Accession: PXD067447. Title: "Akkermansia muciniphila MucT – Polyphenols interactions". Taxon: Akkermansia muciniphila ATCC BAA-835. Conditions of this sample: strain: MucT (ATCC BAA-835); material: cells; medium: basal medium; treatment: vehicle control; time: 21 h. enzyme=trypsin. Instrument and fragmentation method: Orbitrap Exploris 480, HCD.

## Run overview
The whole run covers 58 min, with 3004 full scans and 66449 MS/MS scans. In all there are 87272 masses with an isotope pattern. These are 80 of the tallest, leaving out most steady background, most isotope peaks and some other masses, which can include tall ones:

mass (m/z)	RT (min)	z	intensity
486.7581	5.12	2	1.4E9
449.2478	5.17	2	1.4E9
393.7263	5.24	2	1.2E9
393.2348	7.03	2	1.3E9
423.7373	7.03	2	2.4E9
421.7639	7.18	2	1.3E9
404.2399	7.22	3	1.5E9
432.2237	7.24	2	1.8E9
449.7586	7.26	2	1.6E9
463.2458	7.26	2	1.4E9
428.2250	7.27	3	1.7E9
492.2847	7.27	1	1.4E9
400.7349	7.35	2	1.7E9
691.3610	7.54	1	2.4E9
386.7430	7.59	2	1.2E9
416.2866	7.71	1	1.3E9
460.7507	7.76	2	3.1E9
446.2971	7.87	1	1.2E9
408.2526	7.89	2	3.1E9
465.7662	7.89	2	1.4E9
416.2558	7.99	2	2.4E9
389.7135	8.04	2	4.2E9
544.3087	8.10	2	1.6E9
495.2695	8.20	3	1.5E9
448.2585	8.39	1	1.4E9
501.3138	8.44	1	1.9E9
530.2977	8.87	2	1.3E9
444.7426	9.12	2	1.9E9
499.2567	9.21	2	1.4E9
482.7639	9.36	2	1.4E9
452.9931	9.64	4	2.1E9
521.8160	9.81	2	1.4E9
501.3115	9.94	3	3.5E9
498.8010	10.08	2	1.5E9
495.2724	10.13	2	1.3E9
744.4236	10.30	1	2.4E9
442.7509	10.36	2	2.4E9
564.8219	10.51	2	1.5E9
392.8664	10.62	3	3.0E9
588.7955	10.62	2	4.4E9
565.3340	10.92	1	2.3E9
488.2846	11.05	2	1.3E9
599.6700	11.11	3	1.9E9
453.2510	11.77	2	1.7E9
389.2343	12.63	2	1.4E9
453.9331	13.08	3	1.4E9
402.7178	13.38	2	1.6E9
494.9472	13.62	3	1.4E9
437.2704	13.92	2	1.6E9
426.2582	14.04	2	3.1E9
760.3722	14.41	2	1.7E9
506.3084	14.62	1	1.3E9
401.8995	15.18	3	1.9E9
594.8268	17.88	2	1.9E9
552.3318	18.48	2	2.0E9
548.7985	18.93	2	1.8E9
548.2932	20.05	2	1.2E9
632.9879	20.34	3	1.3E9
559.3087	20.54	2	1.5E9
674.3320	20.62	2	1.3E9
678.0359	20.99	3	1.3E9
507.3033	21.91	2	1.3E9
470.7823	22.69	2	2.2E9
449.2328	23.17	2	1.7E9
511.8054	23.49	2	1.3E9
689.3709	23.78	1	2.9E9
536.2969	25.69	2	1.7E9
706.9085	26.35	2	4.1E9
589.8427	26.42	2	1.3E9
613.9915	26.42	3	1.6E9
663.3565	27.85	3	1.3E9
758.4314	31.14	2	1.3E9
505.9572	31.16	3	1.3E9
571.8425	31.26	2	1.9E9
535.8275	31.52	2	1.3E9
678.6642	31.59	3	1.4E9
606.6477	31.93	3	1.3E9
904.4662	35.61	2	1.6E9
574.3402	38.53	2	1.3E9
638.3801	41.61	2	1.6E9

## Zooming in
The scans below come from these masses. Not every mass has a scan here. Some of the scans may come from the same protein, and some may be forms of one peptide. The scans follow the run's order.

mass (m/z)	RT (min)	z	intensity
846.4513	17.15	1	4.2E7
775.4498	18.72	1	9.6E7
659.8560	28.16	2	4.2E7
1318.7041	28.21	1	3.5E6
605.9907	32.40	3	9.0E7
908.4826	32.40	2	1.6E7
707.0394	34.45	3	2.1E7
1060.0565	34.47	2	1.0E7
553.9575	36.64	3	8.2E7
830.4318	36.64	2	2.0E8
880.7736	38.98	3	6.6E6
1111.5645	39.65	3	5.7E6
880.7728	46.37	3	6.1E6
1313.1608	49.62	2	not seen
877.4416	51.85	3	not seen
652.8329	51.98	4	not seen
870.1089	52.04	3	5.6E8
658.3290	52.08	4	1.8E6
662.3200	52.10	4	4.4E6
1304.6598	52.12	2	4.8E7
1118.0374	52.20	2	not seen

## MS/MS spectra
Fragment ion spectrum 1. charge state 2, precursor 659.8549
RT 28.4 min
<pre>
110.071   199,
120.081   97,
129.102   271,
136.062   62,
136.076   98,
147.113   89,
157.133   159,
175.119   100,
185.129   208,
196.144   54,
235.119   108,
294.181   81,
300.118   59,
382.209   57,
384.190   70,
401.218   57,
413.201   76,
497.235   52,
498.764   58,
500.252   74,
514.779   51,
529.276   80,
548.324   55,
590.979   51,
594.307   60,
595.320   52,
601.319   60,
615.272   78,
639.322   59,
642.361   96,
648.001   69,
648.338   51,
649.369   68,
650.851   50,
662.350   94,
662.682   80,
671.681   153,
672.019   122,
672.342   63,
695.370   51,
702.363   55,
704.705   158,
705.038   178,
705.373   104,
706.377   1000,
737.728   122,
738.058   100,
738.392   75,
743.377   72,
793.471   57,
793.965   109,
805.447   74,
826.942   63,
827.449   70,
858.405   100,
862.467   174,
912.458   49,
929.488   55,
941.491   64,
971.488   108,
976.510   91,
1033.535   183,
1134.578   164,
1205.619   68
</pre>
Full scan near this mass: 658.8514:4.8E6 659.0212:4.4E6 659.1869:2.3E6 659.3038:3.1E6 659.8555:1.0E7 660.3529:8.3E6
Fragment annotation: immonium F (120.081); y1-H2O+ (129.102); y1+ (147.113); a2+ (157.133); b2+ (185.129); y2+ (294.181); int PSD (300.118); int PSDI (413.201); b6-NH3+ (497.235); y12-H2O++ (594.307); b7-H2O+ (595.320); parent-H2O++ (650.851); y6+ (706.377); y7+ (805.447); y8+ (862.467); y9+ (976.510); y10+ (1033.535); y11+ (1134.578); y12+ (1205.619)
ID: IATGNGVPSDIFK
Match probability: 0.99
Close rivals: -
Protein: Alanine--glyoxylate transaminase (Amuc_0703, B2UQ05)

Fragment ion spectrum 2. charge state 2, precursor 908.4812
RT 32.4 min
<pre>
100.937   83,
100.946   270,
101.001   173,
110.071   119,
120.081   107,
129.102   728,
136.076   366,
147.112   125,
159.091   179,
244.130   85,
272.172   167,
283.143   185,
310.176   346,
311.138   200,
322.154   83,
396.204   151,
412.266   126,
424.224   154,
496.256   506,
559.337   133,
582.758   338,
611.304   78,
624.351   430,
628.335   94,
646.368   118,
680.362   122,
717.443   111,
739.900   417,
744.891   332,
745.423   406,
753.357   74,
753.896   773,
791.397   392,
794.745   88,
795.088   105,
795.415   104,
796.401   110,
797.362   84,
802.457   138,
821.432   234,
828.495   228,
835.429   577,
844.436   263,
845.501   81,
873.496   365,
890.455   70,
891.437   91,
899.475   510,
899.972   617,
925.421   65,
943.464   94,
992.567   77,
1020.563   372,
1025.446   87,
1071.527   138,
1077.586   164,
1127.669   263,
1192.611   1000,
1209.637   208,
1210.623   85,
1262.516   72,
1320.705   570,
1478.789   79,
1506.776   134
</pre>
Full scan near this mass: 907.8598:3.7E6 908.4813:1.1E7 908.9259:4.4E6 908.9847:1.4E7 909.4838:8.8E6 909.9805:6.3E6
Fragment annotation: immonium F (120.081); y1-H2O+ (129.102); immonium Y (136.076); y1+ (147.112); immonium W (159.091); int DK (244.130); y2+ (310.176); b4+ (412.266); y3+ (496.256); b5+ (559.337); y4+ (624.351); b6+ (646.368); b14-H2O++ (744.891); b14++ (753.896); y6+ (796.401); b8+ (802.457); y15-H2O++ (821.432); b15++ (835.429); a9+ (845.501); b9+ (873.496); parent-H2O++ (899.475); parent-NH3++ (899.972); y7+ (943.464); a10+ (992.567); b10+ (1020.563); y9+ (1071.527); b11+ (1077.586); b12+ (1192.611); b13+ (1320.705); a14+ (1478.789); b14+ (1506.776)
ID: RAAIFSVGAFGDKWYK
Match probability: 0.99
Close rivals: -
Protein: Alanine--glyoxylate transaminase (Amuc_0703, B2UQ05)
Another precursor seems to contribute: FYLLDEEDYPCRPR (2+, m/z 908.43): y2+ (272.172); b2+ (311.138); b3+ (424.224); y5+ (628.335); y6+ (791.397); b8+ (1025.446)

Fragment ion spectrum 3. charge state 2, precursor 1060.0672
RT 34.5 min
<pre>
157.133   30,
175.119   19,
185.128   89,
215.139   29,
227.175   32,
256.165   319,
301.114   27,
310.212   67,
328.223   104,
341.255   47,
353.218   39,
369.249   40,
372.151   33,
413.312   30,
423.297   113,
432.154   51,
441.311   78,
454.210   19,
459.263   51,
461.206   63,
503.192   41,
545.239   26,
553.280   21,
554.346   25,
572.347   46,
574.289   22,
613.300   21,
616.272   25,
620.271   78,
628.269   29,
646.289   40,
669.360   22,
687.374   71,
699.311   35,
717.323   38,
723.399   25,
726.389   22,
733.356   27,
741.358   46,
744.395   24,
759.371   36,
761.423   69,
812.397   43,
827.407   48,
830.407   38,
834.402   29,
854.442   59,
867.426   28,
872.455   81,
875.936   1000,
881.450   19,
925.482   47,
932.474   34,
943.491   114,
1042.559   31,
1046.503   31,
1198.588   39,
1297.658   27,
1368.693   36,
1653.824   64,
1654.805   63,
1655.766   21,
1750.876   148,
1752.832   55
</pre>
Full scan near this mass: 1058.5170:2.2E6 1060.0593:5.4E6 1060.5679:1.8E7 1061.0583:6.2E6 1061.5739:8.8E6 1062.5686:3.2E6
Fragment annotation: a2+ (157.133); y1+ (175.119); b2+ (185.128); int TL (215.139); b3+ (256.165); a4+ (341.255); b4+ (369.249); int PPGMA (454.210); int PPGMAV (553.280); y13-H2O++ (741.358); y15++ (827.407); y16-NH3++ (867.426); y16++ (875.936); y7+ (881.450); y17++ (932.474); y10+ (1198.588); y11+ (1297.658); y12+ (1368.693)
ID: ALALPPGMAVCTLSQKAYER
Match probability: 0.90
Close rivals: -
Protein: Alanine--glyoxylate transaminase (Amuc_0703, B2UQ05)

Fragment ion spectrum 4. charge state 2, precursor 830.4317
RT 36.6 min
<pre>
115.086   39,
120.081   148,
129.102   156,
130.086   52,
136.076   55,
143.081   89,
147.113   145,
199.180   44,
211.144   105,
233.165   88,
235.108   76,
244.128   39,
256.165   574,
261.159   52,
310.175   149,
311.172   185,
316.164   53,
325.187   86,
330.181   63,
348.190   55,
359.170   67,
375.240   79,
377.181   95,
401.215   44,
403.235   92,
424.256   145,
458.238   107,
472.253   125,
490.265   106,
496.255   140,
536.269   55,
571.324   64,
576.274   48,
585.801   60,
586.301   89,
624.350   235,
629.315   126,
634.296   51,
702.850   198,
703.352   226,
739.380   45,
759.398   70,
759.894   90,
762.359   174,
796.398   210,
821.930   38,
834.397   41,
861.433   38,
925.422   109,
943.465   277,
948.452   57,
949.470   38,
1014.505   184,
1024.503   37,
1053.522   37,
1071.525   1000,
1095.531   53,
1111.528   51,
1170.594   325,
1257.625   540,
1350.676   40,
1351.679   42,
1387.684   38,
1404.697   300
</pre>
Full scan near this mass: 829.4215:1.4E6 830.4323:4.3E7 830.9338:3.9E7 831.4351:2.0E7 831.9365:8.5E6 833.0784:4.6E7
Relative to scan 2, this peptide measures about 156.10 Da lighter. Recurring here: scan 2's y1+, y2+, y3+, y4+, y6+, y7+ and y9+. Moved by the same mass: scan 2's b4+ to 256.165 (b3+ here), b5+ to 403.235 (b4+ here), b6+ to 490.265 (b5+ here), b14+ to 1350.676 (b13+ here).
Fragment annotation: a2+ (115.086); immonium F (120.081); y1-H2O+ (129.102); y1-NH3+ (130.086); immonium Y (136.076); b2+ (143.081); y1+ (147.113); int IF-CO (233.165); int FS (235.108); int DK (244.128); b3+ (256.165); int IF (261.159); y2+ (310.175); int IFS-H2O (330.181); int IFS (348.190); a4+ (375.240); b4+ (403.235); b5-H2O+ (472.253); b5+ (490.265); y3+ (496.255); y9++ (536.269); b6-H2O+ (571.324); y10++ (585.801); y4+ (624.350); y11++ (629.315); y12++ (702.850); y12++ M+1 (703.352); y5+ (739.380); y13++ (759.398); y13++ M+1 (759.894); y6+ (796.398); y7+ (943.465); y8+ (1014.505); y9-H2O+ (1053.522); y9+ (1071.525); y10+ (1170.594); y11+ (1257.625); b13+ (1350.676); b13+ M+1 (1351.679); y12+ (1404.697)
ID: AAIFSVGAFGDKWYK
Match probability: 0.99
Close rivals: -
Protein: Alanine--glyoxylate transaminase (Amuc_0703, B2UQ05)

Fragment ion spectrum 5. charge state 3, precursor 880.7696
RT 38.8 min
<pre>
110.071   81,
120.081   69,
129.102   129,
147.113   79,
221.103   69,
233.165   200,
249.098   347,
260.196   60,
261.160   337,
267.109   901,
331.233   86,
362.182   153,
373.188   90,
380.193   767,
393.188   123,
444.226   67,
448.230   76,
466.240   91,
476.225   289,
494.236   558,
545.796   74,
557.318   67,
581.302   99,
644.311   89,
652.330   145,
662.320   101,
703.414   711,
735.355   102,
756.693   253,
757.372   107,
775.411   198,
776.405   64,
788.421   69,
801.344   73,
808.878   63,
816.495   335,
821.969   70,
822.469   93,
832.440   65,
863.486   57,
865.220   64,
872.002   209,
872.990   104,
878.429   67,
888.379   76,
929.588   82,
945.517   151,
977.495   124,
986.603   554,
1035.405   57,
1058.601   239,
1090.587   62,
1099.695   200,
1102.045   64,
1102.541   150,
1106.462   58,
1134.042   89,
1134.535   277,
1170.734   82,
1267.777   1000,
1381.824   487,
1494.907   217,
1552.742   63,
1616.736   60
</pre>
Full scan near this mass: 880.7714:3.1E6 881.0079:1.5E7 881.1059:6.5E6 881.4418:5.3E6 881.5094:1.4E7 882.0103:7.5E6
Fragment annotation: immonium H (110.071); immonium F (120.081); a2+ (233.165); b2+ (261.160); y7+ (801.344); y8+ (888.379); y9+ (1035.405); y10+ (1106.462); y22++ (1134.042)
ID: LFIPGPTEVAPEVLAAM(+15.99)SGPM(+15.99)MGHR
Match probability: 0.50
Close rivals: LFIPGPTEVAPEVLAAM(+15.99)SGPMM(+15.99)GHR [0.40]
Protein: Alanine--glyoxylate transaminase (Amuc_0703, B2UQ05)

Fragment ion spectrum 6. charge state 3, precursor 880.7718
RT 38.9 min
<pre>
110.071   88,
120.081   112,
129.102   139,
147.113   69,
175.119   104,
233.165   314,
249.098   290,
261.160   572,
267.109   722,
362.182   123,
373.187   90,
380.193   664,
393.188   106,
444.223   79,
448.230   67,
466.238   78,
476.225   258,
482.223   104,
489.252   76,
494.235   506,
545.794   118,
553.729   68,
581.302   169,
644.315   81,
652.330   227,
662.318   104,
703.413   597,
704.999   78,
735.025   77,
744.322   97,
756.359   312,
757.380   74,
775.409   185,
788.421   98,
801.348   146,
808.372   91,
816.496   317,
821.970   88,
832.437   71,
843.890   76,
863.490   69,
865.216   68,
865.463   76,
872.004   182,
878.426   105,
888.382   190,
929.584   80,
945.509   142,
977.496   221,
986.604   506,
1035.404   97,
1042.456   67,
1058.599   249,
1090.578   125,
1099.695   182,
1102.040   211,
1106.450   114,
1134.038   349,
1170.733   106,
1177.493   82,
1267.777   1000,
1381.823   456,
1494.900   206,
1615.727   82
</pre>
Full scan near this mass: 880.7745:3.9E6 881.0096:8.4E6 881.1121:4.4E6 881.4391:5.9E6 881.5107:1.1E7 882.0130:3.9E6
Fragment annotation: immonium H (110.071); immonium F (120.081); y1+ (175.119); a2+ (233.165); b2+ (261.160); int PGPTE (482.223); y10++ (553.729); y6+ (744.322); y22+++ (756.359); y7+ (801.348); y15++ (808.372); y16++ (843.890); y8+ (888.382); y9+ (1035.404); y10-CH4SO+ (1042.456); y22-CH4SO++ (1102.040); y10+ (1106.450); y22++ (1134.038); y11+ (1177.493); y15+ (1615.727)
ID: LFIPGPTEVAPEVLAAM(+15.99)SGPMM(+15.99)GHR
Match probability: 0.50
Close rivals: LFIPGPTEVAPEVLAAM(+15.99)SGPM(+15.99)MGHR [0.40]
Protein: Alanine--glyoxylate transaminase (Amuc_0703, B2UQ05)

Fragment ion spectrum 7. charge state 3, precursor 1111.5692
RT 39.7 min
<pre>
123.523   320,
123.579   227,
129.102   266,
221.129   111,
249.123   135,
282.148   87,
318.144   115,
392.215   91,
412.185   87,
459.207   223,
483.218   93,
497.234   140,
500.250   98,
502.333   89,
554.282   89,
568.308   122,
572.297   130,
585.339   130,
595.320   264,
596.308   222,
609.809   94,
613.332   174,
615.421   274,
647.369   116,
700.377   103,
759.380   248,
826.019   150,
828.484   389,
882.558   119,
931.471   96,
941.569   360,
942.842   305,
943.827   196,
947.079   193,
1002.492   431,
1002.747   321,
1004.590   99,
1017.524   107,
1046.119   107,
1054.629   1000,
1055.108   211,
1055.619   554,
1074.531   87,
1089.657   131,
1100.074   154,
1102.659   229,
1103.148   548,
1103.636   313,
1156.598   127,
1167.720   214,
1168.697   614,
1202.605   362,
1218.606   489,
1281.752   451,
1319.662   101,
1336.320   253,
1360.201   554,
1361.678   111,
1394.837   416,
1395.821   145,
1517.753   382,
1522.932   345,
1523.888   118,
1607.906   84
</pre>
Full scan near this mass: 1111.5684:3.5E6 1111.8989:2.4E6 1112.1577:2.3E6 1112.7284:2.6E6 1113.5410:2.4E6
Fragment annotation: y1-H2O+ (129.102); y4+ (392.215); b6-NH3+ (497.234); a7+ (585.339); b7-H2O+ (595.320); b7-NH3+ (596.308); y12++ (609.809); b7+ (613.332); y7+ (647.369); y15++ (759.380); y12+ (1218.606); y13+ (1319.662); y15+ (1517.753)
ID: IATGNGVPSDIFKSELGQPTTPEMVDAALSTGK picked at isotope +1
Match probability: 0.60
Close rivals: -
Protein: Alanine--glyoxylate transaminase (Amuc_0703, B2UQ05), if the peptide is right

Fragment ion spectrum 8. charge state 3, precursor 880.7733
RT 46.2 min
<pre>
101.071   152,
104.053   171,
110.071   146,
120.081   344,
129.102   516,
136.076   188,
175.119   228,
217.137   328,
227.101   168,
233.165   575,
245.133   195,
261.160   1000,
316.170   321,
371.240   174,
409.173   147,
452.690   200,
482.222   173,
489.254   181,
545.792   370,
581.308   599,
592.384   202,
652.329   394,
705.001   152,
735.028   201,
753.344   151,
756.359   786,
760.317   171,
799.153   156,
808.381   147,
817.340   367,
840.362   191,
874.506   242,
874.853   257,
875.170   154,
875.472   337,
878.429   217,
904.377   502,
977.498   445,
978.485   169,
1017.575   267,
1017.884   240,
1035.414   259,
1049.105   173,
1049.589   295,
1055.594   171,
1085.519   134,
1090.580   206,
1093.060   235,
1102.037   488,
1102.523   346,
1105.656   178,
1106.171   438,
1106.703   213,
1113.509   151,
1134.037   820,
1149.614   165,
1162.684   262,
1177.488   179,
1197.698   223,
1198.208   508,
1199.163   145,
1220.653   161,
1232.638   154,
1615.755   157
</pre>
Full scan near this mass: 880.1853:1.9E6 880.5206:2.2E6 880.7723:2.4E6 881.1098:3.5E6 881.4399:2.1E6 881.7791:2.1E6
Fragment annotation: immonium M (104.053); immonium H (110.071); immonium F (120.081); y1+ (175.119); a2+ (233.165); b2+ (261.160); y7++ (409.173); y8++ (452.690); int PGPTE (482.222); y7-CH4SO+ (753.344); y22+++ (756.359); y6+ (760.317); y15++ (808.381); y7+ (817.340); y8+ (904.377); y9+ (1035.414); y21++ (1085.519); y22-CH4SO++ (1102.037); y22++ (1134.037); y11+ (1177.488); y15+ (1615.755)
ID: LFIPGPTEVAPEVLAAMSGPM(+15.99)M(+15.99)GHR
Match probability: 0.90
Close rivals: -
Protein: Alanine--glyoxylate transaminase (Amuc_0703, B2UQ05)

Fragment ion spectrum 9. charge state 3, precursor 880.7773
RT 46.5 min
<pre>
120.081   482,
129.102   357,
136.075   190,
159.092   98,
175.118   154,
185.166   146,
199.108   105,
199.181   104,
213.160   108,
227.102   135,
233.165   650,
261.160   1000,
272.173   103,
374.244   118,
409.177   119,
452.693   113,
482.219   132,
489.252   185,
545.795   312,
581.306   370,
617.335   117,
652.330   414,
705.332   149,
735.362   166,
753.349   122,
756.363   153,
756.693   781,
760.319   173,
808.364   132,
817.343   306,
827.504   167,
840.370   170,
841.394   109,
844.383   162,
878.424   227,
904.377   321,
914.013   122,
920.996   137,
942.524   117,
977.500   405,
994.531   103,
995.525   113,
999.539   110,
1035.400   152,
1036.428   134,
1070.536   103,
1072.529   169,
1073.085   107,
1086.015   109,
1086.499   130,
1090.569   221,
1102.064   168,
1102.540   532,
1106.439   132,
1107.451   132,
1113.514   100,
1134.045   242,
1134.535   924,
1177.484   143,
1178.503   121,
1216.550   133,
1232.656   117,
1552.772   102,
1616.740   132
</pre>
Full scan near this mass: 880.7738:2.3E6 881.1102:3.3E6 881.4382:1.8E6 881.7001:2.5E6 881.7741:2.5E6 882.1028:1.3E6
Same precursor as scan 8 and at about the same time. The peaks in common include scan 8's y7++, y8+, y8++, y9+, y11+, y15++, y22++ and y22+++.
Fragment annotation: immonium F (120.081); y1+ (175.118); a2+ (233.165); b2+ (261.160); b3+ (374.244); y7++ (409.177); y8++ (452.693); y7-CH4SO+ (753.349); y22+++ (756.363); y6+ (760.319); y15++ (808.364); y7+ (817.343); y8+ (904.377); y9+ (1035.400); y10+ (1106.439); y10+ M+1 (1107.451); y22++ (1134.045); y11+ (1177.484)
ID: LFIPGPTEVAPEVLAAMSGPM(+15.99)M(+15.99)GHR
Match probability: 0.90
Close rivals: -
Protein: Alanine--glyoxylate transaminase (Amuc_0703, B2UQ05)

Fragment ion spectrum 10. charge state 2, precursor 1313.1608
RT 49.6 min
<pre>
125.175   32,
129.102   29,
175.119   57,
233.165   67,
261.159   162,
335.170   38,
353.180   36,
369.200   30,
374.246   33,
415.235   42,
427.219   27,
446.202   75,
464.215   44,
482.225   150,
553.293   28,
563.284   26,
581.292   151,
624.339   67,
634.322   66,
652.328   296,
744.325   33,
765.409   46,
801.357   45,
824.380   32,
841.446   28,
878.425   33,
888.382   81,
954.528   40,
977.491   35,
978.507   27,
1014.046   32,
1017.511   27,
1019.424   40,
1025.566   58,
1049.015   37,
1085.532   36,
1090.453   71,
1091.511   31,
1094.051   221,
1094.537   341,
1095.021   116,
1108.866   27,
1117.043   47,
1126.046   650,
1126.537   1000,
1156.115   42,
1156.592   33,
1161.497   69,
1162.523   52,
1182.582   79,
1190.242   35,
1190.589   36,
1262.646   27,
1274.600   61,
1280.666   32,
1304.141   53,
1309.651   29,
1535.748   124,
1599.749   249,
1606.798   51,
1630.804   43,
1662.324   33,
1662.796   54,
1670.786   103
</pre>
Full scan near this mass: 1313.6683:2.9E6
Fragment annotation: y1+ (175.119); a2+ (233.165); b2+ (261.159); int PGPT (353.180); y3+ (369.200); b3+ (374.246); int FIPG (415.235); int PTEV (427.219); int PGPTE (482.225); int PGPTEV (581.292); y6+ (744.325); y7+ (801.357); y8-CH4SO+ (824.380); y8+ (888.382); b9+ (954.528); y9+ (1019.424); b10+ (1025.566); y20++ (1049.015); y10+ (1090.453); y22-H2O++ (1117.043); y22++ (1126.046); y11+ (1161.497); y23++ (1182.582); y12+ (1274.600); parent-CH4SO++ (1280.666); parent-NH3++ (1304.141); y13-CH4SO+ (1309.651); y15-CH4SO+ (1535.748); y15+ (1599.749); y16+ (1670.786)
ID: LFIPGPTEVAPEVLAAMSGPMM(+15.99)GHR picked at isotope +1
Match probability: 0.50
Close rivals: LFIPGPTEVAPEVLAAMSGPM(+15.99)MGHR picked at isotope +1 [0.45]
Protein: Alanine--glyoxylate transaminase (Amuc_0703, B2UQ05)

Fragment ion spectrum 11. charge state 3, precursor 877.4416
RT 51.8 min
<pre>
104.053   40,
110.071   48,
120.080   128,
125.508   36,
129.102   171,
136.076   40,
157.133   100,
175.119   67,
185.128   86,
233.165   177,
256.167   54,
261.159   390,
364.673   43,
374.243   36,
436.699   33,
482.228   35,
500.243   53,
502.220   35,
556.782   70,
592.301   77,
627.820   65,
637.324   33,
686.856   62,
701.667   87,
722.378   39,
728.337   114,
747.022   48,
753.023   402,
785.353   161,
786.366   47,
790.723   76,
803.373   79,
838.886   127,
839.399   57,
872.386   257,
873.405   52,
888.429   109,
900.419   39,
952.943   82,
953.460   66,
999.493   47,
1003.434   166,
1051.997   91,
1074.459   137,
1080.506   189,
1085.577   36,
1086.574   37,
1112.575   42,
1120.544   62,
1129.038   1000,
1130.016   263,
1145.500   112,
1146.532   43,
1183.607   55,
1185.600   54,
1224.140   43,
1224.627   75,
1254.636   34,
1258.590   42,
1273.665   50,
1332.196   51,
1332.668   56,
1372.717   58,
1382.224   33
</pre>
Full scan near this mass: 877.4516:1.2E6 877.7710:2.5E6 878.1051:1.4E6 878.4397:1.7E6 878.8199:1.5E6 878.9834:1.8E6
Compared with scan 8, the neutral mass is about 10.00 Da lighter. Recurring here: that scan's b2+ and y1+. Shifted by that mass, divided by the ion's charge: scan 8's y15++ to 803.373, y21++ to 1080.506, y22++ to 1129.038, y22+++ to 753.023.
Fragment annotation: immonium M (104.053); immonium H (110.071); immonium F (120.080); int LA-CO (157.133); y1+ (175.119); int LA (185.128); a2+ (233.165); int LAA (256.167); b2+ (261.159); y6++ (364.673); b3+ (374.243); y8++ (436.699); y4-H2O+ (482.228); y4+ (500.243); y9++ (502.220); y6+ (728.337); y22+++ (753.023); y7+ (785.353); y23+++ (790.723); y15++ (803.373); y16++ (838.886); y8+ (872.386); y17++ (888.429); y18++ (952.943); y9+ (1003.434); y20++ (1051.997); y10+ (1074.459); y21++ (1080.506); y22++ (1129.038); y11+ (1145.500); y12+ (1258.590); b12+ (1273.665); b13+ (1372.717)
ID: LFIPGPTEVAPEVLAAMSGPMMGHR and a sodium ion in place of a proton (+21.982 Da), position not fixed by the fragments
Match probability: 0.90
Close rivals: -
Protein: Alanine--glyoxylate transaminase (Amuc_0703, B2UQ05)

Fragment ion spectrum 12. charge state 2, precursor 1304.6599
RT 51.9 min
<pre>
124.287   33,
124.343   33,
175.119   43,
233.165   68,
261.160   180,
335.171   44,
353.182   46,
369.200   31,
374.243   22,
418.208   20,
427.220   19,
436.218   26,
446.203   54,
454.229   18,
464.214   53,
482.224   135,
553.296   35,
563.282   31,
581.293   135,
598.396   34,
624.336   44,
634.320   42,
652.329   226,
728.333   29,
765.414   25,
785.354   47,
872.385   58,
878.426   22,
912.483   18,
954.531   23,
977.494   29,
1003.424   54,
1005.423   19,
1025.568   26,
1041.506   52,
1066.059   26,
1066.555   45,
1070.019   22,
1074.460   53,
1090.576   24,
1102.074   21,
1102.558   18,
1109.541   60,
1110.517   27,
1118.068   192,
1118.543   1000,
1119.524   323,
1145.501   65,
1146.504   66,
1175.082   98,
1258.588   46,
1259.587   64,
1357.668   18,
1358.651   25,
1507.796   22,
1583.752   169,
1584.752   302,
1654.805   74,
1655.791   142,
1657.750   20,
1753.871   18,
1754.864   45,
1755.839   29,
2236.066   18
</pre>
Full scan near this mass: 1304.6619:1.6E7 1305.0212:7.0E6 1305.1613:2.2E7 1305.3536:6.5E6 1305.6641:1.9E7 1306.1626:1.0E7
Relative to scan 11, the neutral mass is about 22.00 Da lighter. The peaks in common include that scan's y1+, y6+, y7+, y8+, y9+, y10+, y11+ and y12+.
Fragment annotation: y1+ (175.119); a2+ (233.165); b2+ (261.160); int PGPT (353.182); y3+ (369.200); b3+ (374.243); int PTEV (427.220); int PGPTE (482.224); int PGPTEV (581.293); y6+ (728.333); y7+ (785.354); y8+ (872.385); b9+ (954.531); y9+ (1003.424); b10+ (1025.568); y10+ (1074.460); y11+ (1145.501); y11+ M+1 (1146.504); y12+ (1258.588); y12+ M+1 (1259.587); y13+ (1357.668); y15+ (1583.752); y15+ M+1 (1584.752); y17+ (1753.871)
ID: LFIPGPTEVAPEVLAAMSGPMMGHR
Match probability: 0.99
Close rivals: -
Protein: Alanine--glyoxylate transaminase (Amuc_0703, B2UQ05)

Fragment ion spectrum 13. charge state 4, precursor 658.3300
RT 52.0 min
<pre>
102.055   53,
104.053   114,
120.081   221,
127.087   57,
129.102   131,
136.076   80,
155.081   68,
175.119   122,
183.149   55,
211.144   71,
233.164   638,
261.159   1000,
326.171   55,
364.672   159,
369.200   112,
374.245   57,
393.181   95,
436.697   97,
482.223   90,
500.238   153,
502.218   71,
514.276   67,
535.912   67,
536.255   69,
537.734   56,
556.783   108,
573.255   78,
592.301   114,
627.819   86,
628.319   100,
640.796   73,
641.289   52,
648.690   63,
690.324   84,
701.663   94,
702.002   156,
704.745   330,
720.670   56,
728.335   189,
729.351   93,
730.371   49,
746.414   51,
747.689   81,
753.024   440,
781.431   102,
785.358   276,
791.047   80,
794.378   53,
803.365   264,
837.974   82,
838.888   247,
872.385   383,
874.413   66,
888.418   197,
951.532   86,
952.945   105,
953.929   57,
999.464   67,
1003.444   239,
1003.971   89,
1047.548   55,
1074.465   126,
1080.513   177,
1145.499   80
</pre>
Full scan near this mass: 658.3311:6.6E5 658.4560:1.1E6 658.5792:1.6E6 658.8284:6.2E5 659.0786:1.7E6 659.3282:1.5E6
The same neutral mass and time as scan 11, whose y10+, y11+, y15++, y16++, y17++, y18++, y21++ and y22+++ recur. So it is probably the same peptide, though this scan can't settle it alone.
Fragment annotation: nothing assigned
ID: no confident match

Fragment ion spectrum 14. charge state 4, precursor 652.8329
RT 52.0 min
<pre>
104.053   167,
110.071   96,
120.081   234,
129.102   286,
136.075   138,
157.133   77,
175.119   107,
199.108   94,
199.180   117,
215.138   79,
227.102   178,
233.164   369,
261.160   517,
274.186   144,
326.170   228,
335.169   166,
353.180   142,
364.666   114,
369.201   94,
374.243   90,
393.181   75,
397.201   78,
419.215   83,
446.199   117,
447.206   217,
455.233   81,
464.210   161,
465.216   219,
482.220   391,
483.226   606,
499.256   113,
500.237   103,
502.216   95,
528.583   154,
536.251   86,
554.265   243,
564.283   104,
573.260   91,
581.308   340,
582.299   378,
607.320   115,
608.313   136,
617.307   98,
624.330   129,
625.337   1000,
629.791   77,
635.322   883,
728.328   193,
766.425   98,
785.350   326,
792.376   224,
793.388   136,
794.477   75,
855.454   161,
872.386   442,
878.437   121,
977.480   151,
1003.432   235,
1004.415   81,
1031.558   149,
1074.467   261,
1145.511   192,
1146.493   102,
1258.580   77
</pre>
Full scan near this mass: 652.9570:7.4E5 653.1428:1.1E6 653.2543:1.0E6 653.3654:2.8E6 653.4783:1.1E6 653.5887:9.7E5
Same neutral mass as scan 12, at another charge and at about the same time. The peaks in common include that scan's y3+, y6+, y7+, y8+, y9+, y10+, y11+ and y12+.
Fragment annotation: immonium M (104.053); immonium H (110.071); immonium F (120.081); y1+ (175.119); a2+ (233.164); b2+ (261.160); int PEV (326.170); int PGPT (353.180); y6++ (364.666); y3+ (369.201); b3+ (374.243); y7++ (393.181); int PGPTE (482.220); y4+ (500.237); y9++ (502.216); y15+++ (528.583); y11++ (573.260); y12++ (629.791); y6+ (728.328); y7+ (785.350); y15++ (792.376); b8+ (855.454); y8+ (872.386); y9+ (1003.432); y10+ (1074.467); y11+ (1145.511); y12+ (1258.580)
ID: LFIPGPTEVAPEVLAAMSGPMMGHR
Match probability: 0.99
Close rivals: -
Protein: Alanine--glyoxylate transaminase (Amuc_0703, B2UQ05)

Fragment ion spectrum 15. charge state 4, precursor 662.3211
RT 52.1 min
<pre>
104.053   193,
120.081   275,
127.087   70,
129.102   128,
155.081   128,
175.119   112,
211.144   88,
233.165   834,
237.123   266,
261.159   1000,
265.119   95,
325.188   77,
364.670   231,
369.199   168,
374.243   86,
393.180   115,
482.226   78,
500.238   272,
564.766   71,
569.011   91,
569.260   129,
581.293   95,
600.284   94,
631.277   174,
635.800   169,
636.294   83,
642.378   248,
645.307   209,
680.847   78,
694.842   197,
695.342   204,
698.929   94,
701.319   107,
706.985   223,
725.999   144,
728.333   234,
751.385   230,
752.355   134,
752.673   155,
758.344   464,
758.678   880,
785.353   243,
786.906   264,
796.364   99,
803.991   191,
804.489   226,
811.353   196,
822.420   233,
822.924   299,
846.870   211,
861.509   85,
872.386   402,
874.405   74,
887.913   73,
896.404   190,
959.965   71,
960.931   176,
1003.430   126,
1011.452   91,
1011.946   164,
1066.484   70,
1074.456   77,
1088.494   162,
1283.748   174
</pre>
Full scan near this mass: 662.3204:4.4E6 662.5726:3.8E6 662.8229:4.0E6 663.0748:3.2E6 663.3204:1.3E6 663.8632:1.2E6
Against scan 12, this peptide measures about 37.95 Da heavier. Recurring here: that scan's b3+, y1+, y3+, y6+, y7+, y8+, y9+ and y10+.
Fragment annotation: immonium M (104.053); immonium F (120.081); int PG-CO (127.087); int PG (155.081); y1+ (175.119); int IP (211.144); a2+ (233.165); b2+ (261.159); y6++ (364.670); y3+ (369.199); b3+ (374.243); y7++ (393.180); y4-H2O+ (482.226); y4+ (500.238); y22++++ (569.011); y22++++ M+1 (569.260); int PGPTEV (581.293); y5+ (631.277); y20+++ (706.985); y21+++ (725.999); y6+ (728.333); y22+++ (758.344); y22+++ M+1 (758.678); y7+ (785.353); y15++ (811.353); y16++ (846.870); y8+ (872.386); y17++ (896.404); y18++ (960.931); y9+ (1003.430); y19++ (1011.452); y19++ M+1 (1011.946); y10+ (1074.456); y21++ (1088.494)
ID: LFIPGPTEVAPEVLAAMSGPMMGHR with a calcium ion in place of two protons (+37.947 Da) (unlocalised)
Match probability: 0.90
Close rivals: -
Protein: Alanine--glyoxylate transaminase (Amuc_0703, B2UQ05)

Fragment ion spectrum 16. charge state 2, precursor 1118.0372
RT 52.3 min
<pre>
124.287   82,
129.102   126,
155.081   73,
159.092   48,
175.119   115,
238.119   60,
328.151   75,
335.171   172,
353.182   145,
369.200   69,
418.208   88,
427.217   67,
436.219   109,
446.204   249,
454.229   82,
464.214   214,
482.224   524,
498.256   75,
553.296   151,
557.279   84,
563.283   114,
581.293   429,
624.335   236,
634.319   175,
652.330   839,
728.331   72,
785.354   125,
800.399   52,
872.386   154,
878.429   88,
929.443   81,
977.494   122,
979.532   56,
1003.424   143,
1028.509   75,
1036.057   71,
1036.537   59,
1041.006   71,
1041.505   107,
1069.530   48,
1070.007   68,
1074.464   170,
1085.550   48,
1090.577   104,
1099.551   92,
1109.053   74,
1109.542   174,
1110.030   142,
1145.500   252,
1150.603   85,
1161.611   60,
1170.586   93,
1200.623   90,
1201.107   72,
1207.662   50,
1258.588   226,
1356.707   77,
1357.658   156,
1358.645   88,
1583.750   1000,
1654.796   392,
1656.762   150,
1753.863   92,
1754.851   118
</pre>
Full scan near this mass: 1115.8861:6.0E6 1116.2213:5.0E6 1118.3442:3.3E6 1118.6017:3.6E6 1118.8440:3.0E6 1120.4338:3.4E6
Relative to scan 14, the neutral mass is about 373.24 Da lighter. The peaks in common include scan 14's y3+, y6+, y7+, y8+, y9+, y10+, y11+ and y12+.
Fragment annotation: b2+ (155.081); y1+ (175.119); int PTE (328.151); b4-H2O+ (335.171); b4+ (353.182); y3+ (369.200); int PTEV (427.217); a5+ (454.229); b5-H2O+ (464.214); b5+ (482.224); int PTEVA (498.256); a6+ (553.296); b6-H2O+ (563.283); b6+ (581.293); a7+ (624.335); b7-H2O+ (634.319); b7+ (652.330); y6+ (728.331); y7+ (785.354); y8+ (872.386); b9+ (878.429); b10+ (977.494); y9+ (1003.424); y20++ (1041.006); y20++ M+1 (1041.505); y10+ (1074.464); b11+ (1090.577); y11+ (1145.500); b12+ (1161.611); y12+ (1258.588); y13+ (1357.658); y15+ (1583.750); y16+ (1654.796); y17+ (1753.863); y17+ M+1 (1754.851)
ID: PGPTEVAPEVLAAMSGPMMGHR
Match probability: 0.99
Close rivals: -
Protein: Alanine--glyoxylate transaminase (Amuc_0703, B2UQ05)

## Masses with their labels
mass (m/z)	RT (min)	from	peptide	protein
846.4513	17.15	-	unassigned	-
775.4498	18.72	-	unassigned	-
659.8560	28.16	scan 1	IATGNGVPSDIFK	Alanine--glyoxylate transaminase (B2UQ05)
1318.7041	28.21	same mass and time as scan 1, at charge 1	IATGNGVPSDIFK	Alanine--glyoxylate transaminase (B2UQ05)
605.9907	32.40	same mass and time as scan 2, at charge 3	RAAIFSVGAFGDKWYK	Alanine--glyoxylate transaminase (B2UQ05)
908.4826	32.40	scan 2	RAAIFSVGAFGDKWYK	Alanine--glyoxylate transaminase (B2UQ05)
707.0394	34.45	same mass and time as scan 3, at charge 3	ALALPPGMAVCTLSQKAYER	Alanine--glyoxylate transaminase (B2UQ05)
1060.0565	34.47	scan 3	ALALPPGMAVCTLSQKAYER	Alanine--glyoxylate transaminase (B2UQ05)
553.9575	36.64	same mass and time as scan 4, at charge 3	AAIFSVGAFGDKWYK	Alanine--glyoxylate transaminase (B2UQ05)
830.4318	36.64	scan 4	AAIFSVGAFGDKWYK	Alanine--glyoxylate transaminase (B2UQ05)
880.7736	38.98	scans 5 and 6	LFIPGPTEVAPEVLAAM(+15.99)SGPMM(+15.99)GHR (site uncertain)	Alanine--glyoxylate transaminase (B2UQ05)
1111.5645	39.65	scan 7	IATGNGVPSDIFKSELGQPTTPEMVDAALSTGK picked at isotope +1 (uncertain)	Alanine--glyoxylate transaminase (B2UQ05), if the peptide is right
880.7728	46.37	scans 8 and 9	LFIPGPTEVAPEVLAAMSGPM(+15.99)M(+15.99)GHR	Alanine--glyoxylate transaminase (B2UQ05)
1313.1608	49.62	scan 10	LFIPGPTEVAPEVLAAMSGPMM(+15.99)GHR picked at isotope +1 (site uncertain)	Alanine--glyoxylate transaminase (B2UQ05)
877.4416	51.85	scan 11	LFIPGPTEVAPEVLAAMSGPMMGHR plus a sodium ion in place of a proton (+21.982 Da), site not determined	Alanine--glyoxylate transaminase (B2UQ05)
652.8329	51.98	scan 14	LFIPGPTEVAPEVLAAMSGPMMGHR	Alanine--glyoxylate transaminase (B2UQ05)
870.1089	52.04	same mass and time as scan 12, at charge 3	LFIPGPTEVAPEVLAAMSGPMMGHR	Alanine--glyoxylate transaminase (B2UQ05)
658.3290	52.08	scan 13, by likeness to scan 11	LFIPGPTEVAPEVLAAMSGPMMGHR + a sodium ion in place of a proton (+21.982 Da) (site open)	Alanine--glyoxylate transaminase (B2UQ05)
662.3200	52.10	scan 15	LFIPGPTEVAPEVLAAMSGPMMGHR with a calcium ion in place of two protons (+37.947 Da) (unlocalised)	Alanine--glyoxylate transaminase (B2UQ05)
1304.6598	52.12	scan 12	LFIPGPTEVAPEVLAAMSGPMMGHR	Alanine--glyoxylate transaminase (B2UQ05)
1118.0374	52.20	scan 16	PGPTEVAPEVLAAMSGPMMGHR	Alanine--glyoxylate transaminase (B2UQ05)

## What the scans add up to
- Scans 1, 2, 3, 4, 5, 6, 8, 9, 10, 11, 12, 14, 15 and 16: 6 peptides of Alanine--glyoxylate transaminase (Amuc_0703, B2UQ05). These scans cover residues 5-29, 76-104 and 188-207 of its 357 residues. Scan 7 may belong here too.